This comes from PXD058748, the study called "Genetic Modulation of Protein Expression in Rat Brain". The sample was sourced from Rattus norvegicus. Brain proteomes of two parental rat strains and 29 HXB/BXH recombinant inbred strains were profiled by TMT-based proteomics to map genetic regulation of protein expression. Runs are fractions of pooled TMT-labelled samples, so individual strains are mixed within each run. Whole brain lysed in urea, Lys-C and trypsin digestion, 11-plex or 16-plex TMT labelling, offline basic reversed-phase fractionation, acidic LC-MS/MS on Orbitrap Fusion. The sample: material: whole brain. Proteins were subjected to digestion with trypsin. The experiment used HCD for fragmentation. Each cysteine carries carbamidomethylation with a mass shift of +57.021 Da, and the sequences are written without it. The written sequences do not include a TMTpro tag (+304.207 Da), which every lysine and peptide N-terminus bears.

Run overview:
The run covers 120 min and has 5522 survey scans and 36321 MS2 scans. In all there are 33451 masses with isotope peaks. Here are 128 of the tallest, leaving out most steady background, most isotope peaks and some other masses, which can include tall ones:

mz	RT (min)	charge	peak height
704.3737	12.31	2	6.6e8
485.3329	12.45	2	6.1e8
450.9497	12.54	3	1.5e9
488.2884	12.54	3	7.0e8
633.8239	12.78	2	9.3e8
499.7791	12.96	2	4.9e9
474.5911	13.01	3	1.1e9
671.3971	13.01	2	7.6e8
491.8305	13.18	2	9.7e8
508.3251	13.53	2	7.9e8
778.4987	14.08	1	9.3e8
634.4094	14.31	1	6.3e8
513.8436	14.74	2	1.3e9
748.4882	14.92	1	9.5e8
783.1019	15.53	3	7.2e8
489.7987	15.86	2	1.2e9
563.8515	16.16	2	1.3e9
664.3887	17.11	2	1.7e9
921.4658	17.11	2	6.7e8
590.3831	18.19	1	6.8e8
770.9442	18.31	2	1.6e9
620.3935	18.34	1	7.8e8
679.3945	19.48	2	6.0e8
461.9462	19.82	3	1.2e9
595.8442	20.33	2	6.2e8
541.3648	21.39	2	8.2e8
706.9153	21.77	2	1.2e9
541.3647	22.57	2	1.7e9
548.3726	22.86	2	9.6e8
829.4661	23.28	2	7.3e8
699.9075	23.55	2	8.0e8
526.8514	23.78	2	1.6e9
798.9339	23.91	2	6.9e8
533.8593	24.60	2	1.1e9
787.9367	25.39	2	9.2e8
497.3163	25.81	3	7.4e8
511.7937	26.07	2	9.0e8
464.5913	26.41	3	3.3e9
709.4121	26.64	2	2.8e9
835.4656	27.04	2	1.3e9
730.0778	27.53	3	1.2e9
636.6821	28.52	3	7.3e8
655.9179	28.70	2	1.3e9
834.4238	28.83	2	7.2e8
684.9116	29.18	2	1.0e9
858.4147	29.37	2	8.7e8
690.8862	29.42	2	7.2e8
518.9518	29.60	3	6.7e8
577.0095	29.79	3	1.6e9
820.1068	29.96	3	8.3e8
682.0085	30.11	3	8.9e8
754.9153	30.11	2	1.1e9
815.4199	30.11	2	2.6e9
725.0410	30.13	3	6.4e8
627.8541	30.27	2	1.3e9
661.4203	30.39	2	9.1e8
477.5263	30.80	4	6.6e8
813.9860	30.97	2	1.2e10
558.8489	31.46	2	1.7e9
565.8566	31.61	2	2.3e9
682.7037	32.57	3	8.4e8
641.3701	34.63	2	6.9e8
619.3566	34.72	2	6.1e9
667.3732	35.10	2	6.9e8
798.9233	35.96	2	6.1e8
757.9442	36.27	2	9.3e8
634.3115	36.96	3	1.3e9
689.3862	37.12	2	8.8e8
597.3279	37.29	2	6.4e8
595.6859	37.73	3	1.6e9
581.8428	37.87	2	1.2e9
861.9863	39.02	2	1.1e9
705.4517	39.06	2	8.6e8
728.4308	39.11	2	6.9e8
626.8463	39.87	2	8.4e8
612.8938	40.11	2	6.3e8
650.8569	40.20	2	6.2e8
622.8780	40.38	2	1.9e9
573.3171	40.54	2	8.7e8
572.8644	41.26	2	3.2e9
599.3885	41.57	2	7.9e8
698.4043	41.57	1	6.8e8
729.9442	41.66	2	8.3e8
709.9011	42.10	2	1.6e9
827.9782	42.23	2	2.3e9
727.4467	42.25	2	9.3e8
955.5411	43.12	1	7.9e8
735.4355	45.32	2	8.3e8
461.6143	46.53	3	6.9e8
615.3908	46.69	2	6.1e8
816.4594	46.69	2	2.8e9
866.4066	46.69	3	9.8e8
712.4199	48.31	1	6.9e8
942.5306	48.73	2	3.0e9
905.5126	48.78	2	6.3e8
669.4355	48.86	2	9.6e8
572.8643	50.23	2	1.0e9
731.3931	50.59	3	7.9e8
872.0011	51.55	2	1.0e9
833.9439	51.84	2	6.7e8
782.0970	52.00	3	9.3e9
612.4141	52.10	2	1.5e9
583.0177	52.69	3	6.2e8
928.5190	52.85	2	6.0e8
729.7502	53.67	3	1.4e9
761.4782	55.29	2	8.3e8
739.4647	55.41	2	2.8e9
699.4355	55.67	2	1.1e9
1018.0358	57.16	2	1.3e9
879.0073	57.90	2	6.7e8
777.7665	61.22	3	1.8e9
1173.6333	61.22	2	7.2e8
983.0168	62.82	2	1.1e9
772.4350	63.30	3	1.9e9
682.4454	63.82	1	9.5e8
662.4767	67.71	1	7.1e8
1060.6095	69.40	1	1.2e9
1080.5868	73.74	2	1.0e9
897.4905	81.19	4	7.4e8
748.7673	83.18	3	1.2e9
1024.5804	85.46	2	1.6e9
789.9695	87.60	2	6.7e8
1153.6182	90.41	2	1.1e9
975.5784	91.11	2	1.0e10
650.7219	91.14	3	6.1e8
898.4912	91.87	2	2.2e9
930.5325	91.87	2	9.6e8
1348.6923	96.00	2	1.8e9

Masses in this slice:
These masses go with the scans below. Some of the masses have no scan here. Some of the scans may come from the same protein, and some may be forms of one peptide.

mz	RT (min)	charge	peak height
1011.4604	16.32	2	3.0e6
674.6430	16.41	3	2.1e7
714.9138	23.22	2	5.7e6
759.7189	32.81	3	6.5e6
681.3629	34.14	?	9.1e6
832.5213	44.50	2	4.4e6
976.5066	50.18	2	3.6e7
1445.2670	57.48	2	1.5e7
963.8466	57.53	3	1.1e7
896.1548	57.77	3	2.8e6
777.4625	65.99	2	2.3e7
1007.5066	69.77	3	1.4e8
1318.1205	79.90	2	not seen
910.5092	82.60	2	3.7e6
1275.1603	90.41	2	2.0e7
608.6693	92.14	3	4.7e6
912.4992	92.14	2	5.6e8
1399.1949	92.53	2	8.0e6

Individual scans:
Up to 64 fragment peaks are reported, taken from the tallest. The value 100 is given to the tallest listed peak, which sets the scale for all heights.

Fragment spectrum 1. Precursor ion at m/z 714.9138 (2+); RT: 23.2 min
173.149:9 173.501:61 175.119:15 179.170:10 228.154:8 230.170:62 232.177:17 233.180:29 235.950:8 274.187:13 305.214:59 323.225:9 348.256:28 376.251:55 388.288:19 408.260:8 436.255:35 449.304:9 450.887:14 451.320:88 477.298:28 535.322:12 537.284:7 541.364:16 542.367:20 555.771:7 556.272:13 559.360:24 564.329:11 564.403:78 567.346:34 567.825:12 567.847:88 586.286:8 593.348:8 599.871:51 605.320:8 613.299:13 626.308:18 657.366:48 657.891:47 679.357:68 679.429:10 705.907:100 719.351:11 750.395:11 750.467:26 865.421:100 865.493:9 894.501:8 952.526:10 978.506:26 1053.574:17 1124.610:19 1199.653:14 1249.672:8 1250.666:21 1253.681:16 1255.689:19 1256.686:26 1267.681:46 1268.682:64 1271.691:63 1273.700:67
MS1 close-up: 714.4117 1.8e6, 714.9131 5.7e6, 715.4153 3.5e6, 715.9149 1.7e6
Potential peptides: {"ATSDADLK": 0.99}
Peak assignments:
y(1) 451.320
y(2) 564.403
y(3) 679.429
y(4) 750.467
y(5) 865.493
y(6) 952.526
y(7) 1053.574
b(1) 376.251
b(2) 477.298
b(3) 564.329
b(4) 679.357
b(5) 750.395
b(6) 865.421
b(7) 978.506
a(1) 348.256
a(2) 449.304
precursor-H2O++ 705.907
intact tag 305.214

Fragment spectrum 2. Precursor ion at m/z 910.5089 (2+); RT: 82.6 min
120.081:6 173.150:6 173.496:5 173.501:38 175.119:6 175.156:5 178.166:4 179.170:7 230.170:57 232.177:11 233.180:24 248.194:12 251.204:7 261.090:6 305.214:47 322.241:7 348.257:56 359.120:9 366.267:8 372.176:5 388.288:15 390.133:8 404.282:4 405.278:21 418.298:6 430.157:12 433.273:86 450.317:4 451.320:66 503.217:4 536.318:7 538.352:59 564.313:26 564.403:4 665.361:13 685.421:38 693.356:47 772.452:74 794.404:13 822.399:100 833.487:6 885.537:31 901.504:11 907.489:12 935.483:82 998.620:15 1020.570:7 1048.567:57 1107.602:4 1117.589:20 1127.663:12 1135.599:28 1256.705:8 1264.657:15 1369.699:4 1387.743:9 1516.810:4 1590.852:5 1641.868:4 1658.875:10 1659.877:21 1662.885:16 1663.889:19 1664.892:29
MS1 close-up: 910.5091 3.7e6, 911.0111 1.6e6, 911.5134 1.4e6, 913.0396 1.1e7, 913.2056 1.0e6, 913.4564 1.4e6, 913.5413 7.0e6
Potential peptides: {"QMEELLSFSK": 0.99}
Peak assignments:
y(1) 451.320
y(2) 538.352
y(3) 685.421
y(4) 772.452
y(5) 885.537
y(6) 998.620
y(7) 1127.663
y(8) 1256.705
y(9) 1387.743
b(1) 433.273
b(2) 564.313
b(3) 693.356
b(4) 822.399
b(5) 935.483
b(6) 1048.567
b(7) 1135.599
b(9) 1369.699
b(7)-H2O 1117.589
b(8)-H2O 1264.657
a(1) 405.278
a(2) 536.318
a(3) 665.361
a(4) 794.404
a(5) 907.489
a(6) 1020.570
a(7) 1107.602
precursor-H2O++ 901.504
internal ME 261.090
internal EEL 372.176
internal MEE 390.133
internal MEEL 503.217
imm. F 120.081
intact tag 305.214

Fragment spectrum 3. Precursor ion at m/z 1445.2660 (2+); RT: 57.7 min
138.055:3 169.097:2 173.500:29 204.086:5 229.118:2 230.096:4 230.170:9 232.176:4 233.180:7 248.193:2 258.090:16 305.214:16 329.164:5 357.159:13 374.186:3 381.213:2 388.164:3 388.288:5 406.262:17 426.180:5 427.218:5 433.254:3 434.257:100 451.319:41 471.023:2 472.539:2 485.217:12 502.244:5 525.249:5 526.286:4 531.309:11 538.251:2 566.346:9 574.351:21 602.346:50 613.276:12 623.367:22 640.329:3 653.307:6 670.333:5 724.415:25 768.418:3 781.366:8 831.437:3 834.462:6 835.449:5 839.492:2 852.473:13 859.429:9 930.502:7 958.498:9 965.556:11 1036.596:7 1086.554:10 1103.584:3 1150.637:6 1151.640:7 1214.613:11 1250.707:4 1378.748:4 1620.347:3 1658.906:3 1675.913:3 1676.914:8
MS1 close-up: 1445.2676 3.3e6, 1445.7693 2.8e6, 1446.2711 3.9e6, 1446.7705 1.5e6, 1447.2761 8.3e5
Potential peptides: {"EPAPCVQQPTVEVNALQTGDK": 0.99}
Peak assignments:
y(1) 451.319
y(2) 566.346
y(3) 623.367
y(4) 724.415
y(5) 852.473
y(6) 965.556
y(7) 1036.596
y(8) 1150.637
y(10) 1378.748
y(13) 1675.913
b(1) 434.257
b(2) 531.309
b(3) 602.346
b(5) 859.429
b(6) 958.498
b(7) 1086.554
b(8) 1214.613
y(5)-H2O 834.462
y(5)-NH3 835.449
a(1) 406.262
a(3) 574.351
a(5) 831.437
a(6) 930.502
internal PA 169.097
internal VE 229.118
internal PC-CO 230.096
internal PC 258.090
internal PCV 357.159
internal CVQ 388.164
internal PAPC 426.180
internal PTVE 427.218
internal PCVQ 485.217
internal PAPCV 525.249
internal PTVEV 526.286
internal PCVQQ 613.276
internal PTVEVN 640.329
internal PAPCVQ 653.307
intact tag 305.214
y(8) iso1 1151.640

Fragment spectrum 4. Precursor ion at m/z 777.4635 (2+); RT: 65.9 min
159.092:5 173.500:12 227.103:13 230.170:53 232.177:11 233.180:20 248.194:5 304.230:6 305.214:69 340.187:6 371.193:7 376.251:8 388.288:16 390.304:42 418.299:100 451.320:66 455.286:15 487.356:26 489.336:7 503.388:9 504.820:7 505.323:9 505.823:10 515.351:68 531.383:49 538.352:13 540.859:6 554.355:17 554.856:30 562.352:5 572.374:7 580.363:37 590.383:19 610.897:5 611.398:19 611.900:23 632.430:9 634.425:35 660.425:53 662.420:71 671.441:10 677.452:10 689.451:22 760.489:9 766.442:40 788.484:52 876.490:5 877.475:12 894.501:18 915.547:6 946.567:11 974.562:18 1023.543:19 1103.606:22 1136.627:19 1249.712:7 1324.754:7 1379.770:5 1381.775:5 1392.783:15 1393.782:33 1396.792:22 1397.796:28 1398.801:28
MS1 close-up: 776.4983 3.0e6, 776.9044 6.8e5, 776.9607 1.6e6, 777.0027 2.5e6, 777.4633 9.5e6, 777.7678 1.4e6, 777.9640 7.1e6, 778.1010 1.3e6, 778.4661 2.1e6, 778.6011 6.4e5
Potential peptides: {"LLEQWEK": 0.99}
Peak assignments:
y(1) 451.320
y(2) 580.363
y(3) 766.442
y(4) 894.501
y(5) 1023.543
y(6) 1136.627
b(1) 418.299
b(2) 531.383
b(3) 660.425
b(4) 788.484
b(5) 974.562
b(6) 1103.606
y(2)-H2O 562.352
y(4)-H2O 876.490
y(4)-NH3 877.475
a(1) 390.304
a(2) 503.388
a(3) 632.430
a(4) 760.489
a(5) 946.567
internal LEQ 371.193
imm. W 159.092
intact tag 305.214

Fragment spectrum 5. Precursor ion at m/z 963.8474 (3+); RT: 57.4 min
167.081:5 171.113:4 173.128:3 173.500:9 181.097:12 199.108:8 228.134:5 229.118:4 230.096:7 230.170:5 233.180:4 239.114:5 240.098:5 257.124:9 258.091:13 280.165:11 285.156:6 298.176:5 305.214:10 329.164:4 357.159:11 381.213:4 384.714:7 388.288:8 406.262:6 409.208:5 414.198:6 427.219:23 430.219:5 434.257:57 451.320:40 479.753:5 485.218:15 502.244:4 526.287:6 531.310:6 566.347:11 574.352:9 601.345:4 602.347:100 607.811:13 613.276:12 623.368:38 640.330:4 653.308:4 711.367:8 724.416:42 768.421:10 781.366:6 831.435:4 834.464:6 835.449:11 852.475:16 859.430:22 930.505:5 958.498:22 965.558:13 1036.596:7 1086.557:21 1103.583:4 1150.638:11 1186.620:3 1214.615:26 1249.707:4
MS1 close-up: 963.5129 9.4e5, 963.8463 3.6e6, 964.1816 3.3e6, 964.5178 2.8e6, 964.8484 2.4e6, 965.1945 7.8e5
Same neutral mass as scan 3, in a different charge state and at about the same time. Recurring here: that scan's y(1), y(2), y(3), y(4), y(5), y(6), y(7) and y(8).
Potential peptides: {"EPAPCVQQPTVEVNALQTGDK": 0.99}
Peak assignments:
y(1) 451.320
y(2) 566.347
y(3) 623.368
y(4) 724.416
y(5) 852.475
y(6) 965.558
y(7) 1036.596
y(8) 1150.638
y(9) 1249.707
b(1) 434.257
b(2) 531.310
b(3) 602.347
b(5) 859.430
b(6) 958.498
b(7) 1086.557
b(8) 1214.615
y(5)-H2O 834.464
y(5)-NH3 835.449
a(1) 406.262
a(3) 574.352
a(5) 831.435
a(6) 930.505
a(8) 1186.620
internal PT-CO 171.113
internal PT-H2O 181.097
internal PT 199.108
internal VQ 228.134
internal VE 229.118
internal PC-CO 230.096
internal QQ 257.124
internal PC 258.091
internal PTV-H2O 280.165
internal VNA 285.156
internal PTV 298.176
internal PCV 357.159
internal EVNA 414.198
internal PTVE 427.219
internal PCVQ 485.218
internal PTVEV 526.287
internal PCVQQ 613.276
internal PTVEVN 640.330
internal PAPCVQ 653.308
intact tag 305.214

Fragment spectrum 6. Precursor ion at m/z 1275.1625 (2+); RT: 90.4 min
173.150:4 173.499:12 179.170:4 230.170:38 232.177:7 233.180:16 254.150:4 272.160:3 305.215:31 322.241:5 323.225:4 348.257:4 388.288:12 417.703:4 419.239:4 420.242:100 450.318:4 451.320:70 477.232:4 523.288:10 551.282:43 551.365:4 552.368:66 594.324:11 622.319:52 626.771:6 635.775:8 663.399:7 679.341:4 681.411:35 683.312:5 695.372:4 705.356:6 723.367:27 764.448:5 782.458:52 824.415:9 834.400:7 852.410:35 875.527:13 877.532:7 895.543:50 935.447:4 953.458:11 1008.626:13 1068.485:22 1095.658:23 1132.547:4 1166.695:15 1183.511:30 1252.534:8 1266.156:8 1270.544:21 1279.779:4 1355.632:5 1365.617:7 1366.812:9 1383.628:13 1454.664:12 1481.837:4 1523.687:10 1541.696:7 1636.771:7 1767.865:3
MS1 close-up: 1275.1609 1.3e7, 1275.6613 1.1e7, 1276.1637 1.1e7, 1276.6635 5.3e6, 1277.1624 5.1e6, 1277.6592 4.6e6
Potential peptides: {"DMATETDDSLASILTETK": 0.99}
Peak assignments:
y(1) 451.320
y(2) 552.368
y(3) 681.411
y(4) 782.458
y(5) 895.543
y(6) 1008.626
y(7) 1095.658
y(8) 1166.695
y(9) 1279.779
y(10) 1366.812
y(11) 1481.837
b(1) 420.242
b(2) 551.282
b(3) 622.319
b(4) 723.367
b(5) 852.410
b(6) 953.458
b(7) 1068.485
b(8) 1183.511
b(9) 1270.544
b(10) 1383.628
b(11) 1454.664
b(12) 1541.696
b(14) 1767.865
y(3)-H2O 663.399
y(4)-H2O 764.448
y(5)-H2O 877.532
b(4)-H2O 705.356
b(5)-H2O 834.400
b(6)-H2O 935.447
b(9)-H2O 1252.534
b(10)-H2O 1365.617
b(12)-H2O 1523.687
b(13)-H2O 1636.771
a(2) 523.288
a(3) 594.324
a(4) 695.372
a(5) 824.415
a(10) 1355.632
precursor-H2O++ 1266.156
internal SLA-H2O 254.150
internal SLA 272.160
intact tag 305.215

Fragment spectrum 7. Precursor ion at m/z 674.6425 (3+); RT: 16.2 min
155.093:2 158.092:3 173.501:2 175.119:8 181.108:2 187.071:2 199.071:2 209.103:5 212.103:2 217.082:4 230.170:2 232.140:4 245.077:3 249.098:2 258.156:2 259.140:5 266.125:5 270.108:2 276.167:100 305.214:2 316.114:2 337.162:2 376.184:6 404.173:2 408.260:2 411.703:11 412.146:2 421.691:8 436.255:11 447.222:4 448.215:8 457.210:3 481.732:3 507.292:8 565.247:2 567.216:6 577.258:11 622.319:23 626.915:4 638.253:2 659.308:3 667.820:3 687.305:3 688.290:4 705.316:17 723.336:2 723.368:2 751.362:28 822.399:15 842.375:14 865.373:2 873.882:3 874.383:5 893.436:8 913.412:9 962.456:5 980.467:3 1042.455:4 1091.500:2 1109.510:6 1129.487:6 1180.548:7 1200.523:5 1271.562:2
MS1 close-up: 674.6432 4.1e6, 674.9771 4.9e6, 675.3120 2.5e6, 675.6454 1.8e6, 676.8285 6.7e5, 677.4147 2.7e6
Potential peptides: {"MADEAASEAHQEGDTR": 0.99}
Peak assignments:
y(1) 175.119
y(2) 276.167
y(4) 448.215
y(5) 577.258
y(6) 705.316
y(7) 842.375
y(7)++ 421.691
y(8) 913.412
y(8)++ 457.210
y(9) 1042.455
y(10) 1129.487
y(10)++ 565.247
y(11) 1200.523
y(12) 1271.562
b(1) 436.255
b(2) 507.292
b(3) 622.319
b(4) 751.362
b(5) 822.399
b(6) 893.436
b(7) 980.467
b(8) 1109.510
b(9) 1180.548
b(10)++ 659.308
b(11)++ 723.336
b(14)++ 873.882
y(1)-NH3 158.092
y(2)-H2O 258.156
y(2)-NH3 259.140
y(6)-H2O 687.305
y(6)-NH3 688.290
b(7)-H2O 962.456
b(8)-H2O 1091.500
b(14)-NH3++ 865.373
a(1) 408.260
a(4) 723.368
internal AH-CO 181.108
internal AD 187.071
internal SE-H2O 199.071
internal AH 209.103
internal SE 217.082
internal DE 245.077
internal HQ 266.125
internal ADE 316.114
internal AHQ 337.162
intact tag 305.214
b(14)++ iso1 874.383

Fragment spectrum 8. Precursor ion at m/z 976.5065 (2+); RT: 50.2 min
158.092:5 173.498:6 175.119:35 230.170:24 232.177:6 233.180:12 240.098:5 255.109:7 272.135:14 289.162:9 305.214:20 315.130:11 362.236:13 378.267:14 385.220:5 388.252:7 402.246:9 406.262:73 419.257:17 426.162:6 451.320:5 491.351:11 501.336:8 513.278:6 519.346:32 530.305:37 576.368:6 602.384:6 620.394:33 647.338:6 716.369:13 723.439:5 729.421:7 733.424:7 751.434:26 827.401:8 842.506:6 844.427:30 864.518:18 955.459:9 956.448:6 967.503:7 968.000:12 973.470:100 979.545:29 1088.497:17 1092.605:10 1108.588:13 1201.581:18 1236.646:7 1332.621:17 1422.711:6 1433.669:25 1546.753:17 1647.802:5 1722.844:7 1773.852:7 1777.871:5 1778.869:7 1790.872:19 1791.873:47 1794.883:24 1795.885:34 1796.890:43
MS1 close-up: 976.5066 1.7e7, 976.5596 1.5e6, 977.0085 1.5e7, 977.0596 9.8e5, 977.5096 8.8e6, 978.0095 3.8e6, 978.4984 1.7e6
Potential peptides: {"TITMLDEQGEQLNR": 0.99}
Peak assignments:
y(1) 175.119
y(2) 289.162
y(3) 402.246
y(4) 530.305
y(6) 716.369
y(7) 844.427
y(8) 973.470
y(9) 1088.497
y(10) 1201.581
y(11) 1332.621
y(12) 1433.669
y(13) 1546.753
b(1) 406.262
b(2) 519.346
b(3) 620.394
b(4) 751.434
b(5) 864.518
b(6) 979.545
b(7) 1108.588
b(8) 1236.646
b(10) 1422.711
y(1)-NH3 158.092
y(2)-NH3 272.135
y(3)-NH3 385.220
y(4)-NH3 513.278
y(7)-NH3 827.401
y(8)-H2O 955.459
y(8)-NH3 956.448
b(2)-H2O 501.336
b(3)-H2O 602.384
b(4)-H2O 733.424
a(1) 378.267
a(2) 491.351
a(4) 723.439
precursor-H2O++ 967.503
precursor-NH3++ 968.000
internal EQG 315.130
intact tag 305.214

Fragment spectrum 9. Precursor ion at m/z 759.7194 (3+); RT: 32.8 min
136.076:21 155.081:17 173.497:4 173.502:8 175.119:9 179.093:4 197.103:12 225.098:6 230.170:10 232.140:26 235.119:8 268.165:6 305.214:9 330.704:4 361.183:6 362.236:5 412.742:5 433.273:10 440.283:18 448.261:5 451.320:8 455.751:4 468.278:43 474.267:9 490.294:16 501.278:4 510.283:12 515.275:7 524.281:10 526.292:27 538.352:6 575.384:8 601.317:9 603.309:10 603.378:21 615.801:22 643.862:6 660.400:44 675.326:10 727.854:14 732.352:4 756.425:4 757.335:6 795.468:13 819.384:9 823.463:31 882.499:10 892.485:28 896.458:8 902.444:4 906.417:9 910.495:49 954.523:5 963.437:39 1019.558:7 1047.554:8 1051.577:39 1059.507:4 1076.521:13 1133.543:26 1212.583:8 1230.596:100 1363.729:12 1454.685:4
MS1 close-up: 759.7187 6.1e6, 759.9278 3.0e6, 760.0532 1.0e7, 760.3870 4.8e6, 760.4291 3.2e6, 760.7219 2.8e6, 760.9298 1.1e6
Potential peptides: {"GAGLGYSHPGLGSSEEIEGR": 0.99}
Peak assignments:
y(1) 175.119
y(2) 232.140
y(3) 361.183
y(4) 474.267
y(5) 603.309
y(6) 732.352
y(7) 819.384
y(8) 906.417
y(9) 963.437
y(10) 1076.521
y(11) 1133.543
y(12) 1230.596
y(12)++ 615.801
y(14) 1454.685
y(14)++ 727.854
b(1) 362.236
b(2) 433.273
b(3) 490.294
b(4) 603.378
b(5) 660.400
b(6) 823.463
b(7) 910.495
b(8) 1047.554
b(8)++ 524.281
b(10)++ 601.317
b(16)++ 902.444
y(12)-H2O 1212.583
y(13)-H2O++ 675.326
b(7)-H2O 892.485
b(8)-H2O++ 515.275
a(4) 575.384
a(6) 795.468
a(7) 882.499
a(8) 1019.558
internal PG 155.081
internal SH-CO 197.103
internal SH 225.098
internal HP 235.119
internal PGL 268.165
imm. Y 136.076
intact tag 305.214

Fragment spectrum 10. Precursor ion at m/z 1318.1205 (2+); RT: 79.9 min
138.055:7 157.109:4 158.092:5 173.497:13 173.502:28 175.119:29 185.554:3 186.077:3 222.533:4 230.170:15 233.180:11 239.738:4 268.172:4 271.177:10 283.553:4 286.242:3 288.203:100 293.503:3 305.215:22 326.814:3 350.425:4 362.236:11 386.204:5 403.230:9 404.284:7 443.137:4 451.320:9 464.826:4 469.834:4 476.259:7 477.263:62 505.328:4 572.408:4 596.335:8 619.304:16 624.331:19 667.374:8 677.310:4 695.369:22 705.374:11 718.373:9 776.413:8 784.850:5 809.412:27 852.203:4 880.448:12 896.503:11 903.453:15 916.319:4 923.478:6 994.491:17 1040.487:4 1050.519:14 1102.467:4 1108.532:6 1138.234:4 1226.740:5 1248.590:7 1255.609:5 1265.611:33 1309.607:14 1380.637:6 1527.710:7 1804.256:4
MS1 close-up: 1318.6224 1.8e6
Potential peptides: {"GDFANANNFDNTFGQVSEDLR": 0.99}
Peak assignments:
y(1) 175.119
y(2) 288.203
y(3) 403.230
y(5) 619.304
y(6) 718.373
y(8) 903.453
y(9) 1050.519
y(11) 1265.611
y(12) 1380.637
y(13) 1527.710
b(1) 362.236
b(2) 477.263
b(3) 624.331
b(4) 695.369
b(5) 809.412
b(6) 880.448
b(7) 994.491
b(8) 1108.532
b(9) 1255.609
y(1)-H2O 157.109
y(1)-NH3 158.092
y(2)-NH3 271.177
y(3)-NH3 386.204
y(11)-NH3 1248.590
a(3) 596.335
a(4) 667.374
precursor-NH3++ 1309.607
intact tag 305.215

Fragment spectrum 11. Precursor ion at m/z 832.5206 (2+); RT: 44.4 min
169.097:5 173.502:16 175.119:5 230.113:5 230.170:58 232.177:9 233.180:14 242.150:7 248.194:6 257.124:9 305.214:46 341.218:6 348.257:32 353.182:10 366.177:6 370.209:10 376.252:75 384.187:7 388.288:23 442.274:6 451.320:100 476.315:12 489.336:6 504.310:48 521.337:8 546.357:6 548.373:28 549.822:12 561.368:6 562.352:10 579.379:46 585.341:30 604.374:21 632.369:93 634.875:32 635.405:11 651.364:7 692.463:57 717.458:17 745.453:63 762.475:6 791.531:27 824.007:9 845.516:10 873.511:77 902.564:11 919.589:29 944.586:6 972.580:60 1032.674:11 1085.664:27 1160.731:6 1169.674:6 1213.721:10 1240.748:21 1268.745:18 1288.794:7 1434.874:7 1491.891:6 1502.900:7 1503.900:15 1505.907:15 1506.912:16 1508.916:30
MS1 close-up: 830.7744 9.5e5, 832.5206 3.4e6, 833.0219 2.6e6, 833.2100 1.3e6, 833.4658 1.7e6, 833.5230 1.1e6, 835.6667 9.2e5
Potential peptides: {"AQQIQVLQK": 0.99}
Peak assignments:
y(1) 451.320
y(2) 579.379
y(3) 692.463
y(4) 791.531
y(5) 919.589
y(6) 1032.674
y(7) 1160.731
y(8) 1288.794
b(1) 376.252
b(2) 504.310
b(3) 632.369
b(4) 745.453
b(5) 873.511
b(6) 972.580
b(7) 1085.664
b(8) 1213.721
y(2)-H2O 561.368
y(2)-NH3 562.352
y(5)-NH3 902.564
a(1) 348.257
a(2) 476.315
a(3) 604.374
a(4) 717.458
a(5) 845.516
a(6) 944.586
precursor-NH3++ 824.007
internal QI 242.150
internal QQ 257.124
internal IQV 341.218
internal QQI 370.209
intact tag 305.214

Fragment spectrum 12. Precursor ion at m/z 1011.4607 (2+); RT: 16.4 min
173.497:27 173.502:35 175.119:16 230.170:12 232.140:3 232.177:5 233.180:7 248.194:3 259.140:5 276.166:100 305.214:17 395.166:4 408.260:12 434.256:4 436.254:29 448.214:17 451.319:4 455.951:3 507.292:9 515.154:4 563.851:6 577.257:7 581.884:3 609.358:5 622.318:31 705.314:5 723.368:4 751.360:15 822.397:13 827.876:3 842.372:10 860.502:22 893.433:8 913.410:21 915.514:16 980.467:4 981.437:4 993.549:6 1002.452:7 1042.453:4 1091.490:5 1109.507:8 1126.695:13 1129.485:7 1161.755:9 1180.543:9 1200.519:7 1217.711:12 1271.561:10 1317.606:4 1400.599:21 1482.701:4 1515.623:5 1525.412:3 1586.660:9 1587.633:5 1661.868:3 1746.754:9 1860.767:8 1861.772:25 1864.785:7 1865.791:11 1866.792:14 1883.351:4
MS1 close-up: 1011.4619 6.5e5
The same neutral mass as scan 7, in a different charge state and at about the same time. Recurring here: that scan's y(5), y(6), y(7), y(8), y(9), y(10), y(11) and y(12).
Potential peptides: {"MADEAASEAHQEGDTR": 0.99}
Peak assignments:
y(1) 175.119
y(2) 276.166
y(4) 448.214
y(5) 577.257
y(6) 705.314
y(7) 842.372
y(8) 913.410
y(9) 1042.453
y(10) 1129.485
y(11) 1200.519
y(12) 1271.561
y(13) 1400.599
y(14) 1515.623
y(15) 1586.660
b(1) 436.254
b(2) 507.292
b(3) 622.318
b(4) 751.360
b(5) 822.397
b(6) 893.433
b(7) 980.467
b(8) 1109.507
b(9) 1180.543
b(10) 1317.606
b(14) 1746.754
y(2)-NH3 259.140
b(8)-H2O 1091.490
a(1) 408.260
a(4) 723.368
precursor-H2O++ 1002.452
internal HQE 395.166
intact tag 305.214

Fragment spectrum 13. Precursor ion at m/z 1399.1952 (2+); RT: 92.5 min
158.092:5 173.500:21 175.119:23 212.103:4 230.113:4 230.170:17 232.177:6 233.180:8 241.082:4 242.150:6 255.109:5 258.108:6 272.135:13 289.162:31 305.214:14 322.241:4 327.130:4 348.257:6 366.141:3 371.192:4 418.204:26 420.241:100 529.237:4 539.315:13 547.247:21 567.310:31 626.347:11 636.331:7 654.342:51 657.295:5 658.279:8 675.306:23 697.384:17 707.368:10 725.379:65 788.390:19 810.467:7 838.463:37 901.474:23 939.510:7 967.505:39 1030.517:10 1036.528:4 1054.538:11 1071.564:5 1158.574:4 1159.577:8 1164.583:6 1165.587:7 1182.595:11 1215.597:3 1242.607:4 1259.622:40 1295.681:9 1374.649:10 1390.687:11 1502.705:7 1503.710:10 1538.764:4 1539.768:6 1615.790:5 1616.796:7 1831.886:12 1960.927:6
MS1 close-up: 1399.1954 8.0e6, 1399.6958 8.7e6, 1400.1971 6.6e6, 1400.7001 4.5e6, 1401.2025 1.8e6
Potential peptides: {"DFSALESQLQDTQELLQEENR": 0.99}
Peak assignments:
y(1) 175.119
y(2) 289.162
y(3) 418.204
y(4) 547.247
y(5) 675.306
y(6) 788.390
y(7) 901.474
y(8) 1030.517
y(9) 1158.574
y(10) 1259.622
y(11) 1374.649
y(12) 1502.705
y(13) 1615.790
b(1) 420.241
b(2) 567.310
b(3) 654.342
b(4) 725.379
b(5) 838.463
b(6) 967.505
b(7) 1054.538
b(8) 1182.595
b(9) 1295.681
b(11) 1538.764
y(1)-NH3 158.092
y(2)-NH3 272.135
y(4)-H2O 529.237
y(5)-H2O 657.295
y(5)-NH3 658.279
y(10)-NH3 1242.607
b(3)-H2O 636.331
b(4)-H2O 707.368
b(7)-H2O 1036.528
b(8)-H2O 1164.583
a(2) 539.315
a(3) 626.347
a(4) 697.384
a(5) 810.467
a(6) 939.510
precursor-NH3++ 1390.687
internal TQ-H2O 212.103
internal TQ 230.113
internal QL 242.150
internal QE 258.108
internal QEL 371.192
intact tag 305.214
b(8)-H2O iso1 1165.587
y(12) iso1 1503.710
b(11) iso1 1539.768
y(13) iso1 1616.796

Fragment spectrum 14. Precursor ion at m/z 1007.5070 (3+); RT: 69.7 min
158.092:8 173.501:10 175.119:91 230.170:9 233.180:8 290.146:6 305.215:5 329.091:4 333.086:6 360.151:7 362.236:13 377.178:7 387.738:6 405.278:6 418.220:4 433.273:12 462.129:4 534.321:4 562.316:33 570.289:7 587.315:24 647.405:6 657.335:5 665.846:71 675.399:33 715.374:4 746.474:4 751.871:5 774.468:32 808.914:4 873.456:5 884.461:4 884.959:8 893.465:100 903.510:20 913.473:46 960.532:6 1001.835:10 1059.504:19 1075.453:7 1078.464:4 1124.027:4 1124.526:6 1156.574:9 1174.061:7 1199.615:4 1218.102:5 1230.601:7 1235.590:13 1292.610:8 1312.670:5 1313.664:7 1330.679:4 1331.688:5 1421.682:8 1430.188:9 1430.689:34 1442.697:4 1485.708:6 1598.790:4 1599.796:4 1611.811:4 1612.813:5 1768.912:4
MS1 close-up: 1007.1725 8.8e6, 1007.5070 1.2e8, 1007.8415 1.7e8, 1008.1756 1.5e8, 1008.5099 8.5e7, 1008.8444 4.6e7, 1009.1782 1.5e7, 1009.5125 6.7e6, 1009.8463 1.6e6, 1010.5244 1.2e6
Potential peptides: {"GAELVEGCDGILGDNFRPTQPLSDR": 0.99}
Peak assignments:
y(1) 175.119
y(2) 290.146
y(3) 377.178
y(5) 587.315
y(6) 715.374
y(8) 913.473
y(11) 1330.679
y(11)++ 665.846
y(13)++ 751.871
y(16)++ 893.465
y(19)++ 1059.504
y(20)++ 1124.027
b(1) 362.236
b(2) 433.273
b(3) 562.316
b(4) 675.399
b(5) 774.468
b(6) 903.510
b(7) 960.532
b(9) 1235.590
b(10) 1292.610
y(1)-NH3 158.092
y(3)-NH3 360.151
y(5)-NH3 570.289
y(10)-NH3 1199.615
y(11)-H2O 1312.670
y(11)-NH3 1313.664
y(11)-NH3++ 657.335
y(13)-NH3 1485.708
y(14)-NH3 1598.790
y(16)-NH3 1768.912
y(16)-H2O++ 884.461
y(16)-NH3++ 884.959
a(2) 405.278
a(3) 534.321
a(4) 647.405
a(5) 746.474
precursor-NH3+++ 1001.835
internal GCD 333.086
internal NFR 418.220
internal EGCD 462.129
intact tag 305.215
y(20)++ iso1 1124.526
y(11) iso1 1331.688
y(14)-NH3 iso1 1599.796

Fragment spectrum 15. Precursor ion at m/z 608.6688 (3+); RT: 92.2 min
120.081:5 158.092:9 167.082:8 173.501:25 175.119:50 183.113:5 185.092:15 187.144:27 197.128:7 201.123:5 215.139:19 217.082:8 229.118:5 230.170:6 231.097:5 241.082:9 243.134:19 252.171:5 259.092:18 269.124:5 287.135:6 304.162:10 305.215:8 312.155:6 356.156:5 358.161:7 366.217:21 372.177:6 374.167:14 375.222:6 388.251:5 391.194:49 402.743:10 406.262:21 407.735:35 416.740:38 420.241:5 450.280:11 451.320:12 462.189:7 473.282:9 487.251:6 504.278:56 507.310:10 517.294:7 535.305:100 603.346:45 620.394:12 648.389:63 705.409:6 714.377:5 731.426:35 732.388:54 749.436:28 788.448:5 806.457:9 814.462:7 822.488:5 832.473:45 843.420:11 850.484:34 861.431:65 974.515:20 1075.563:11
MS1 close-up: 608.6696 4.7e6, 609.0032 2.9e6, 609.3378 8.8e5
Potential peptides: {"TELTTLEEVLSER": 0.99}
Peak assignments:
y(1) 175.119
y(2) 304.162
y(3) 391.194
y(4) 504.278
y(5) 603.346
y(6) 732.388
y(7) 861.431
y(8) 974.515
y(9) 1075.563
b(1) 406.262
b(2) 535.305
b(3) 648.389
b(4) 749.436
b(5) 850.484
y(1)-NH3 158.092
y(2)-NH3 287.135
y(3)-NH3 374.167
y(4)-NH3 487.251
y(6)-H2O 714.377
y(7)-H2O 843.420
b(2)-H2O 517.294
b(4)-H2O 731.426
b(5)-H2O 832.473
a(2) 507.310
a(3) 620.394
a(5) 822.488
internal LS-H2O 183.113
internal LT-CO 187.144
internal LT-H2O 197.128
internal LS 201.123
internal LT 215.139
internal SE 217.082
internal EV 229.118
internal EE-CO 231.097
internal EE-H2O 241.082
internal EL 243.134
internal EE 259.092
internal EEV 358.161
internal LEE 372.177
intact tag 305.215

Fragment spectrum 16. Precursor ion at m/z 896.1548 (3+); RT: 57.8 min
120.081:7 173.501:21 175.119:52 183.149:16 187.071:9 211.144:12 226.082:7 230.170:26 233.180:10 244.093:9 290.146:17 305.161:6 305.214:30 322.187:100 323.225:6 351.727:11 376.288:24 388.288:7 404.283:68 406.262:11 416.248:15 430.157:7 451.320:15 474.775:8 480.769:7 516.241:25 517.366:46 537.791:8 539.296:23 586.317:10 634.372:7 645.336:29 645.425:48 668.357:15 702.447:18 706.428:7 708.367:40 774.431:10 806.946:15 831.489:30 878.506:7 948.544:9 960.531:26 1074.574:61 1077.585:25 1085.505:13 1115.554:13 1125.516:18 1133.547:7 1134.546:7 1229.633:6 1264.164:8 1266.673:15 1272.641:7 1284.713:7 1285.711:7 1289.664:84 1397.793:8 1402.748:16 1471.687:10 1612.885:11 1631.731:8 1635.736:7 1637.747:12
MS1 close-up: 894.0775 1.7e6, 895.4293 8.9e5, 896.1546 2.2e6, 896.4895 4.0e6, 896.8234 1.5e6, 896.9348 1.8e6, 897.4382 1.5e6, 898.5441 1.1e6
Potential peptides: {"VLQGEENPLLPDEKPEDR": 0.99}
Peak assignments:
y(1) 175.119
y(2) 290.146
y(4) 516.241
y(5) 948.544
y(5)++ 474.775
y(6) 1077.585
y(6)++ 539.296
y(8) 1289.664
y(8)++ 645.336
y(9) 1402.748
y(11) 1612.885
y(11)++ 806.946
b(1) 404.283
b(2) 517.366
b(3) 645.425
b(4) 702.447
b(5) 831.489
b(6) 960.531
b(7) 1074.574
b(9) 1284.713
b(10) 1397.793
y(8)-NH3 1272.641
a(1) 376.288
internal PL-CO 183.149
internal GE 187.071
internal PL 211.144
internal EN-H2O 226.082
internal EN 244.093
internal GEEN 430.157
internal PDEK 774.431
intact tag 305.214
b(9) iso1 1285.711
Looks chimeric with: TFDTNSDGTIDFR, 2+, precursor 896.94. Ions: y(2) 322.187, b(3) 668.357, y(6) 708.367, b(7) 1085.505, y(10) 1125.516, b(11) 1471.687

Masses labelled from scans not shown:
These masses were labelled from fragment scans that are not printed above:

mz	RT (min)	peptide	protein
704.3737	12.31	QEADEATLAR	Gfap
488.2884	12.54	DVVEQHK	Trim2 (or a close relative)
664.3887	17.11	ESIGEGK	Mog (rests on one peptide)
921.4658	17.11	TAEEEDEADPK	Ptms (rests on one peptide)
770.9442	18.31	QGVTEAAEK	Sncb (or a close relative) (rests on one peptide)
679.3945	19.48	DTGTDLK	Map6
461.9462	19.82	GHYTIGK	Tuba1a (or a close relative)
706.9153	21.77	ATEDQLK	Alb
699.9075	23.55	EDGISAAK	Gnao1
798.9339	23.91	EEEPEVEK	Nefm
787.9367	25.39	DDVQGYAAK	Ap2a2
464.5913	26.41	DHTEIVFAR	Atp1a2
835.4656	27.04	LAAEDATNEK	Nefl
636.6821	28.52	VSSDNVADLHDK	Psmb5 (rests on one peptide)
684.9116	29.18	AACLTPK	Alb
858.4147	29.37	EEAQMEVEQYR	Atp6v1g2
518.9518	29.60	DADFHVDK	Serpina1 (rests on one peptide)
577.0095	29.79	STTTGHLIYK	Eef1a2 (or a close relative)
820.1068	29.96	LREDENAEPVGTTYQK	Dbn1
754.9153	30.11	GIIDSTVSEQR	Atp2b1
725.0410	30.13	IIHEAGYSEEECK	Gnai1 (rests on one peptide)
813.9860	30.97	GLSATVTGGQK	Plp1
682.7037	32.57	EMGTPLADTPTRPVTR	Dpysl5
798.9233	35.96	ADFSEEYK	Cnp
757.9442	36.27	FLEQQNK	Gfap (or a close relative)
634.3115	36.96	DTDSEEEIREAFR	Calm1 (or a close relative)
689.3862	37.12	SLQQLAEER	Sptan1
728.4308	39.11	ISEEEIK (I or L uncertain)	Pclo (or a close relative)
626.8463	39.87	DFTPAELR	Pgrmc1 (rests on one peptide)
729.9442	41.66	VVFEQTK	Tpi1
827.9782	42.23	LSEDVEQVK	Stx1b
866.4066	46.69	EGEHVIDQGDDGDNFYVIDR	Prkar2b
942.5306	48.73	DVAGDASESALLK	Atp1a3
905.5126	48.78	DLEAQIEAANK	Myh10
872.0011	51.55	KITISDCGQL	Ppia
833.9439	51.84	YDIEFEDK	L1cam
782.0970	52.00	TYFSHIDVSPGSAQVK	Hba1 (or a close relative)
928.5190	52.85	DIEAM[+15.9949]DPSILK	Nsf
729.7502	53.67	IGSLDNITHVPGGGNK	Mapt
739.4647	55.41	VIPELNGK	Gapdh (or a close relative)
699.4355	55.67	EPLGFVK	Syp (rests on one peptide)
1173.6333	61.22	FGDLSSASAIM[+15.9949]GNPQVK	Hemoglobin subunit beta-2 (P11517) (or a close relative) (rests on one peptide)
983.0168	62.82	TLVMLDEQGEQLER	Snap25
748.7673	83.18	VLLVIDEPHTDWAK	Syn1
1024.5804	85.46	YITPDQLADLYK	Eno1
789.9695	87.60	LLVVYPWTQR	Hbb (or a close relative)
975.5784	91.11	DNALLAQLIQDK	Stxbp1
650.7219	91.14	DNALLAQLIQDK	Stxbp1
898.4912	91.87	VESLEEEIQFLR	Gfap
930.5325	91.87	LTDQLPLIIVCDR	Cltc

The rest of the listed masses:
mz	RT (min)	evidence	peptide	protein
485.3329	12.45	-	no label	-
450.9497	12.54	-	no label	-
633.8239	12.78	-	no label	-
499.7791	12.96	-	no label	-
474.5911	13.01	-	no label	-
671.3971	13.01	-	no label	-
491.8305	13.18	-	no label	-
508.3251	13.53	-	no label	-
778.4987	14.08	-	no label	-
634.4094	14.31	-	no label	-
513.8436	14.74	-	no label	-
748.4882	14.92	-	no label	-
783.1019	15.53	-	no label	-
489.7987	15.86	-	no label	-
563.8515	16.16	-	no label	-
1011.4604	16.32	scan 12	MADEAASEAHQEGDTR	Fga
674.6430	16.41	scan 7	MADEAASEAHQEGDTR	Fga
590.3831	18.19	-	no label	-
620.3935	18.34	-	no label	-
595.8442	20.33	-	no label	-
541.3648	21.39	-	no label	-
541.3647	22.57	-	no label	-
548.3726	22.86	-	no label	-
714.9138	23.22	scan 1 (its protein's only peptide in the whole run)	ATSDADLK	Mycbp2 (rests on one peptide)
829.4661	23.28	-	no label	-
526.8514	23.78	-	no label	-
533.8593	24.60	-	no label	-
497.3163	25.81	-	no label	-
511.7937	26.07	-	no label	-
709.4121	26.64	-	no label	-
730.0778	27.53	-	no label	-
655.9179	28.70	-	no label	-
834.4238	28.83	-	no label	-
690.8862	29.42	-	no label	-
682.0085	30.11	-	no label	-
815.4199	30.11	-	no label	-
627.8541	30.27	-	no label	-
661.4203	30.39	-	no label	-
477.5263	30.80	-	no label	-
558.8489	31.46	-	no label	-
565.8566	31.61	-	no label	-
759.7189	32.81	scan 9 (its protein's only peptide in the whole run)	GAGLGYSHPGLGSSEEIEGR	Rbm6 (rests on one peptide)
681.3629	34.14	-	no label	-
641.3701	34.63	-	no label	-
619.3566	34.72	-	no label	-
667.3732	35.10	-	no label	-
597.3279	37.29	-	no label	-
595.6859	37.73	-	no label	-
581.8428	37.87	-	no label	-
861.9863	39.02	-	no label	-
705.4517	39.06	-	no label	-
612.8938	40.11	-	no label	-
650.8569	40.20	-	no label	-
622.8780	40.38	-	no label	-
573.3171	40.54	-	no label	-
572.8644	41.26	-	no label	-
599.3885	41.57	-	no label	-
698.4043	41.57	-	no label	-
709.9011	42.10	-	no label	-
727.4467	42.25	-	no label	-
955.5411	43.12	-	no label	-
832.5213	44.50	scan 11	AQQIQVLQK	Fga
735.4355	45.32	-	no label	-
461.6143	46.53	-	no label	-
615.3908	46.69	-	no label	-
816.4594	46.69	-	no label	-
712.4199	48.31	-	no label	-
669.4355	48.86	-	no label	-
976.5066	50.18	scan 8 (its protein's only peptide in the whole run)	TITMLDEQGEQLNR	Snap23 (rests on one peptide)
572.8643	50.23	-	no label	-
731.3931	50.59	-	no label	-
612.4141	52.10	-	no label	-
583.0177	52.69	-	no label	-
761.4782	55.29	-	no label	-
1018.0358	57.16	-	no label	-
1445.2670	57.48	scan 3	EPAPCVQQPTVEVNALQTGDK	Bcas1
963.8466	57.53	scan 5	EPAPCVQQPTVEVNALQTGDK	Bcas1
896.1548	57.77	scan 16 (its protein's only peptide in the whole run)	VLQGEENPLLPDEKPEDR	Art3 (rests on one peptide)
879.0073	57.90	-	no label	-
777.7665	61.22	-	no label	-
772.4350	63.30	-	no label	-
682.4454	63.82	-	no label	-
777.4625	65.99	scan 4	LLEQWEK	Dcaf1
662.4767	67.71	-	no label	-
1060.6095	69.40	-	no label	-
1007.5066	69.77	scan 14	GAELVEGCDGILGDNFRPTQPLSDR	Ca8
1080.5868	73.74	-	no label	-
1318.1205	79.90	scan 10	GDFANANNFDNTFGQVSEDLR	Fga
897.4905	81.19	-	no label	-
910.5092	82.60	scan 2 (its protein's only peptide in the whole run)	QMEELLSFSK	Tmem62 (rests on one peptide)
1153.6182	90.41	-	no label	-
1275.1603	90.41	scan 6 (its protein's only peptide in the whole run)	DMATETDDSLASILTETK	Tdrkh (rests on one peptide)
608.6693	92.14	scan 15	TELTTLEEVLSER	Ttyh1
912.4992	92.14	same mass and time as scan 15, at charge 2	TELTTLEEVLSER	Ttyh1
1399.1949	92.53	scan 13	DFSALESQLQDTQELLQEENR	Myh9
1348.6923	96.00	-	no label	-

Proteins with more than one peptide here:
- Scans 7, 10, 11 and 12: 3 peptides of Fibrinogen alpha chain (Fga, P06399). These scans cover residues 116-136, 150-158 and 520-535 of its 782 residues.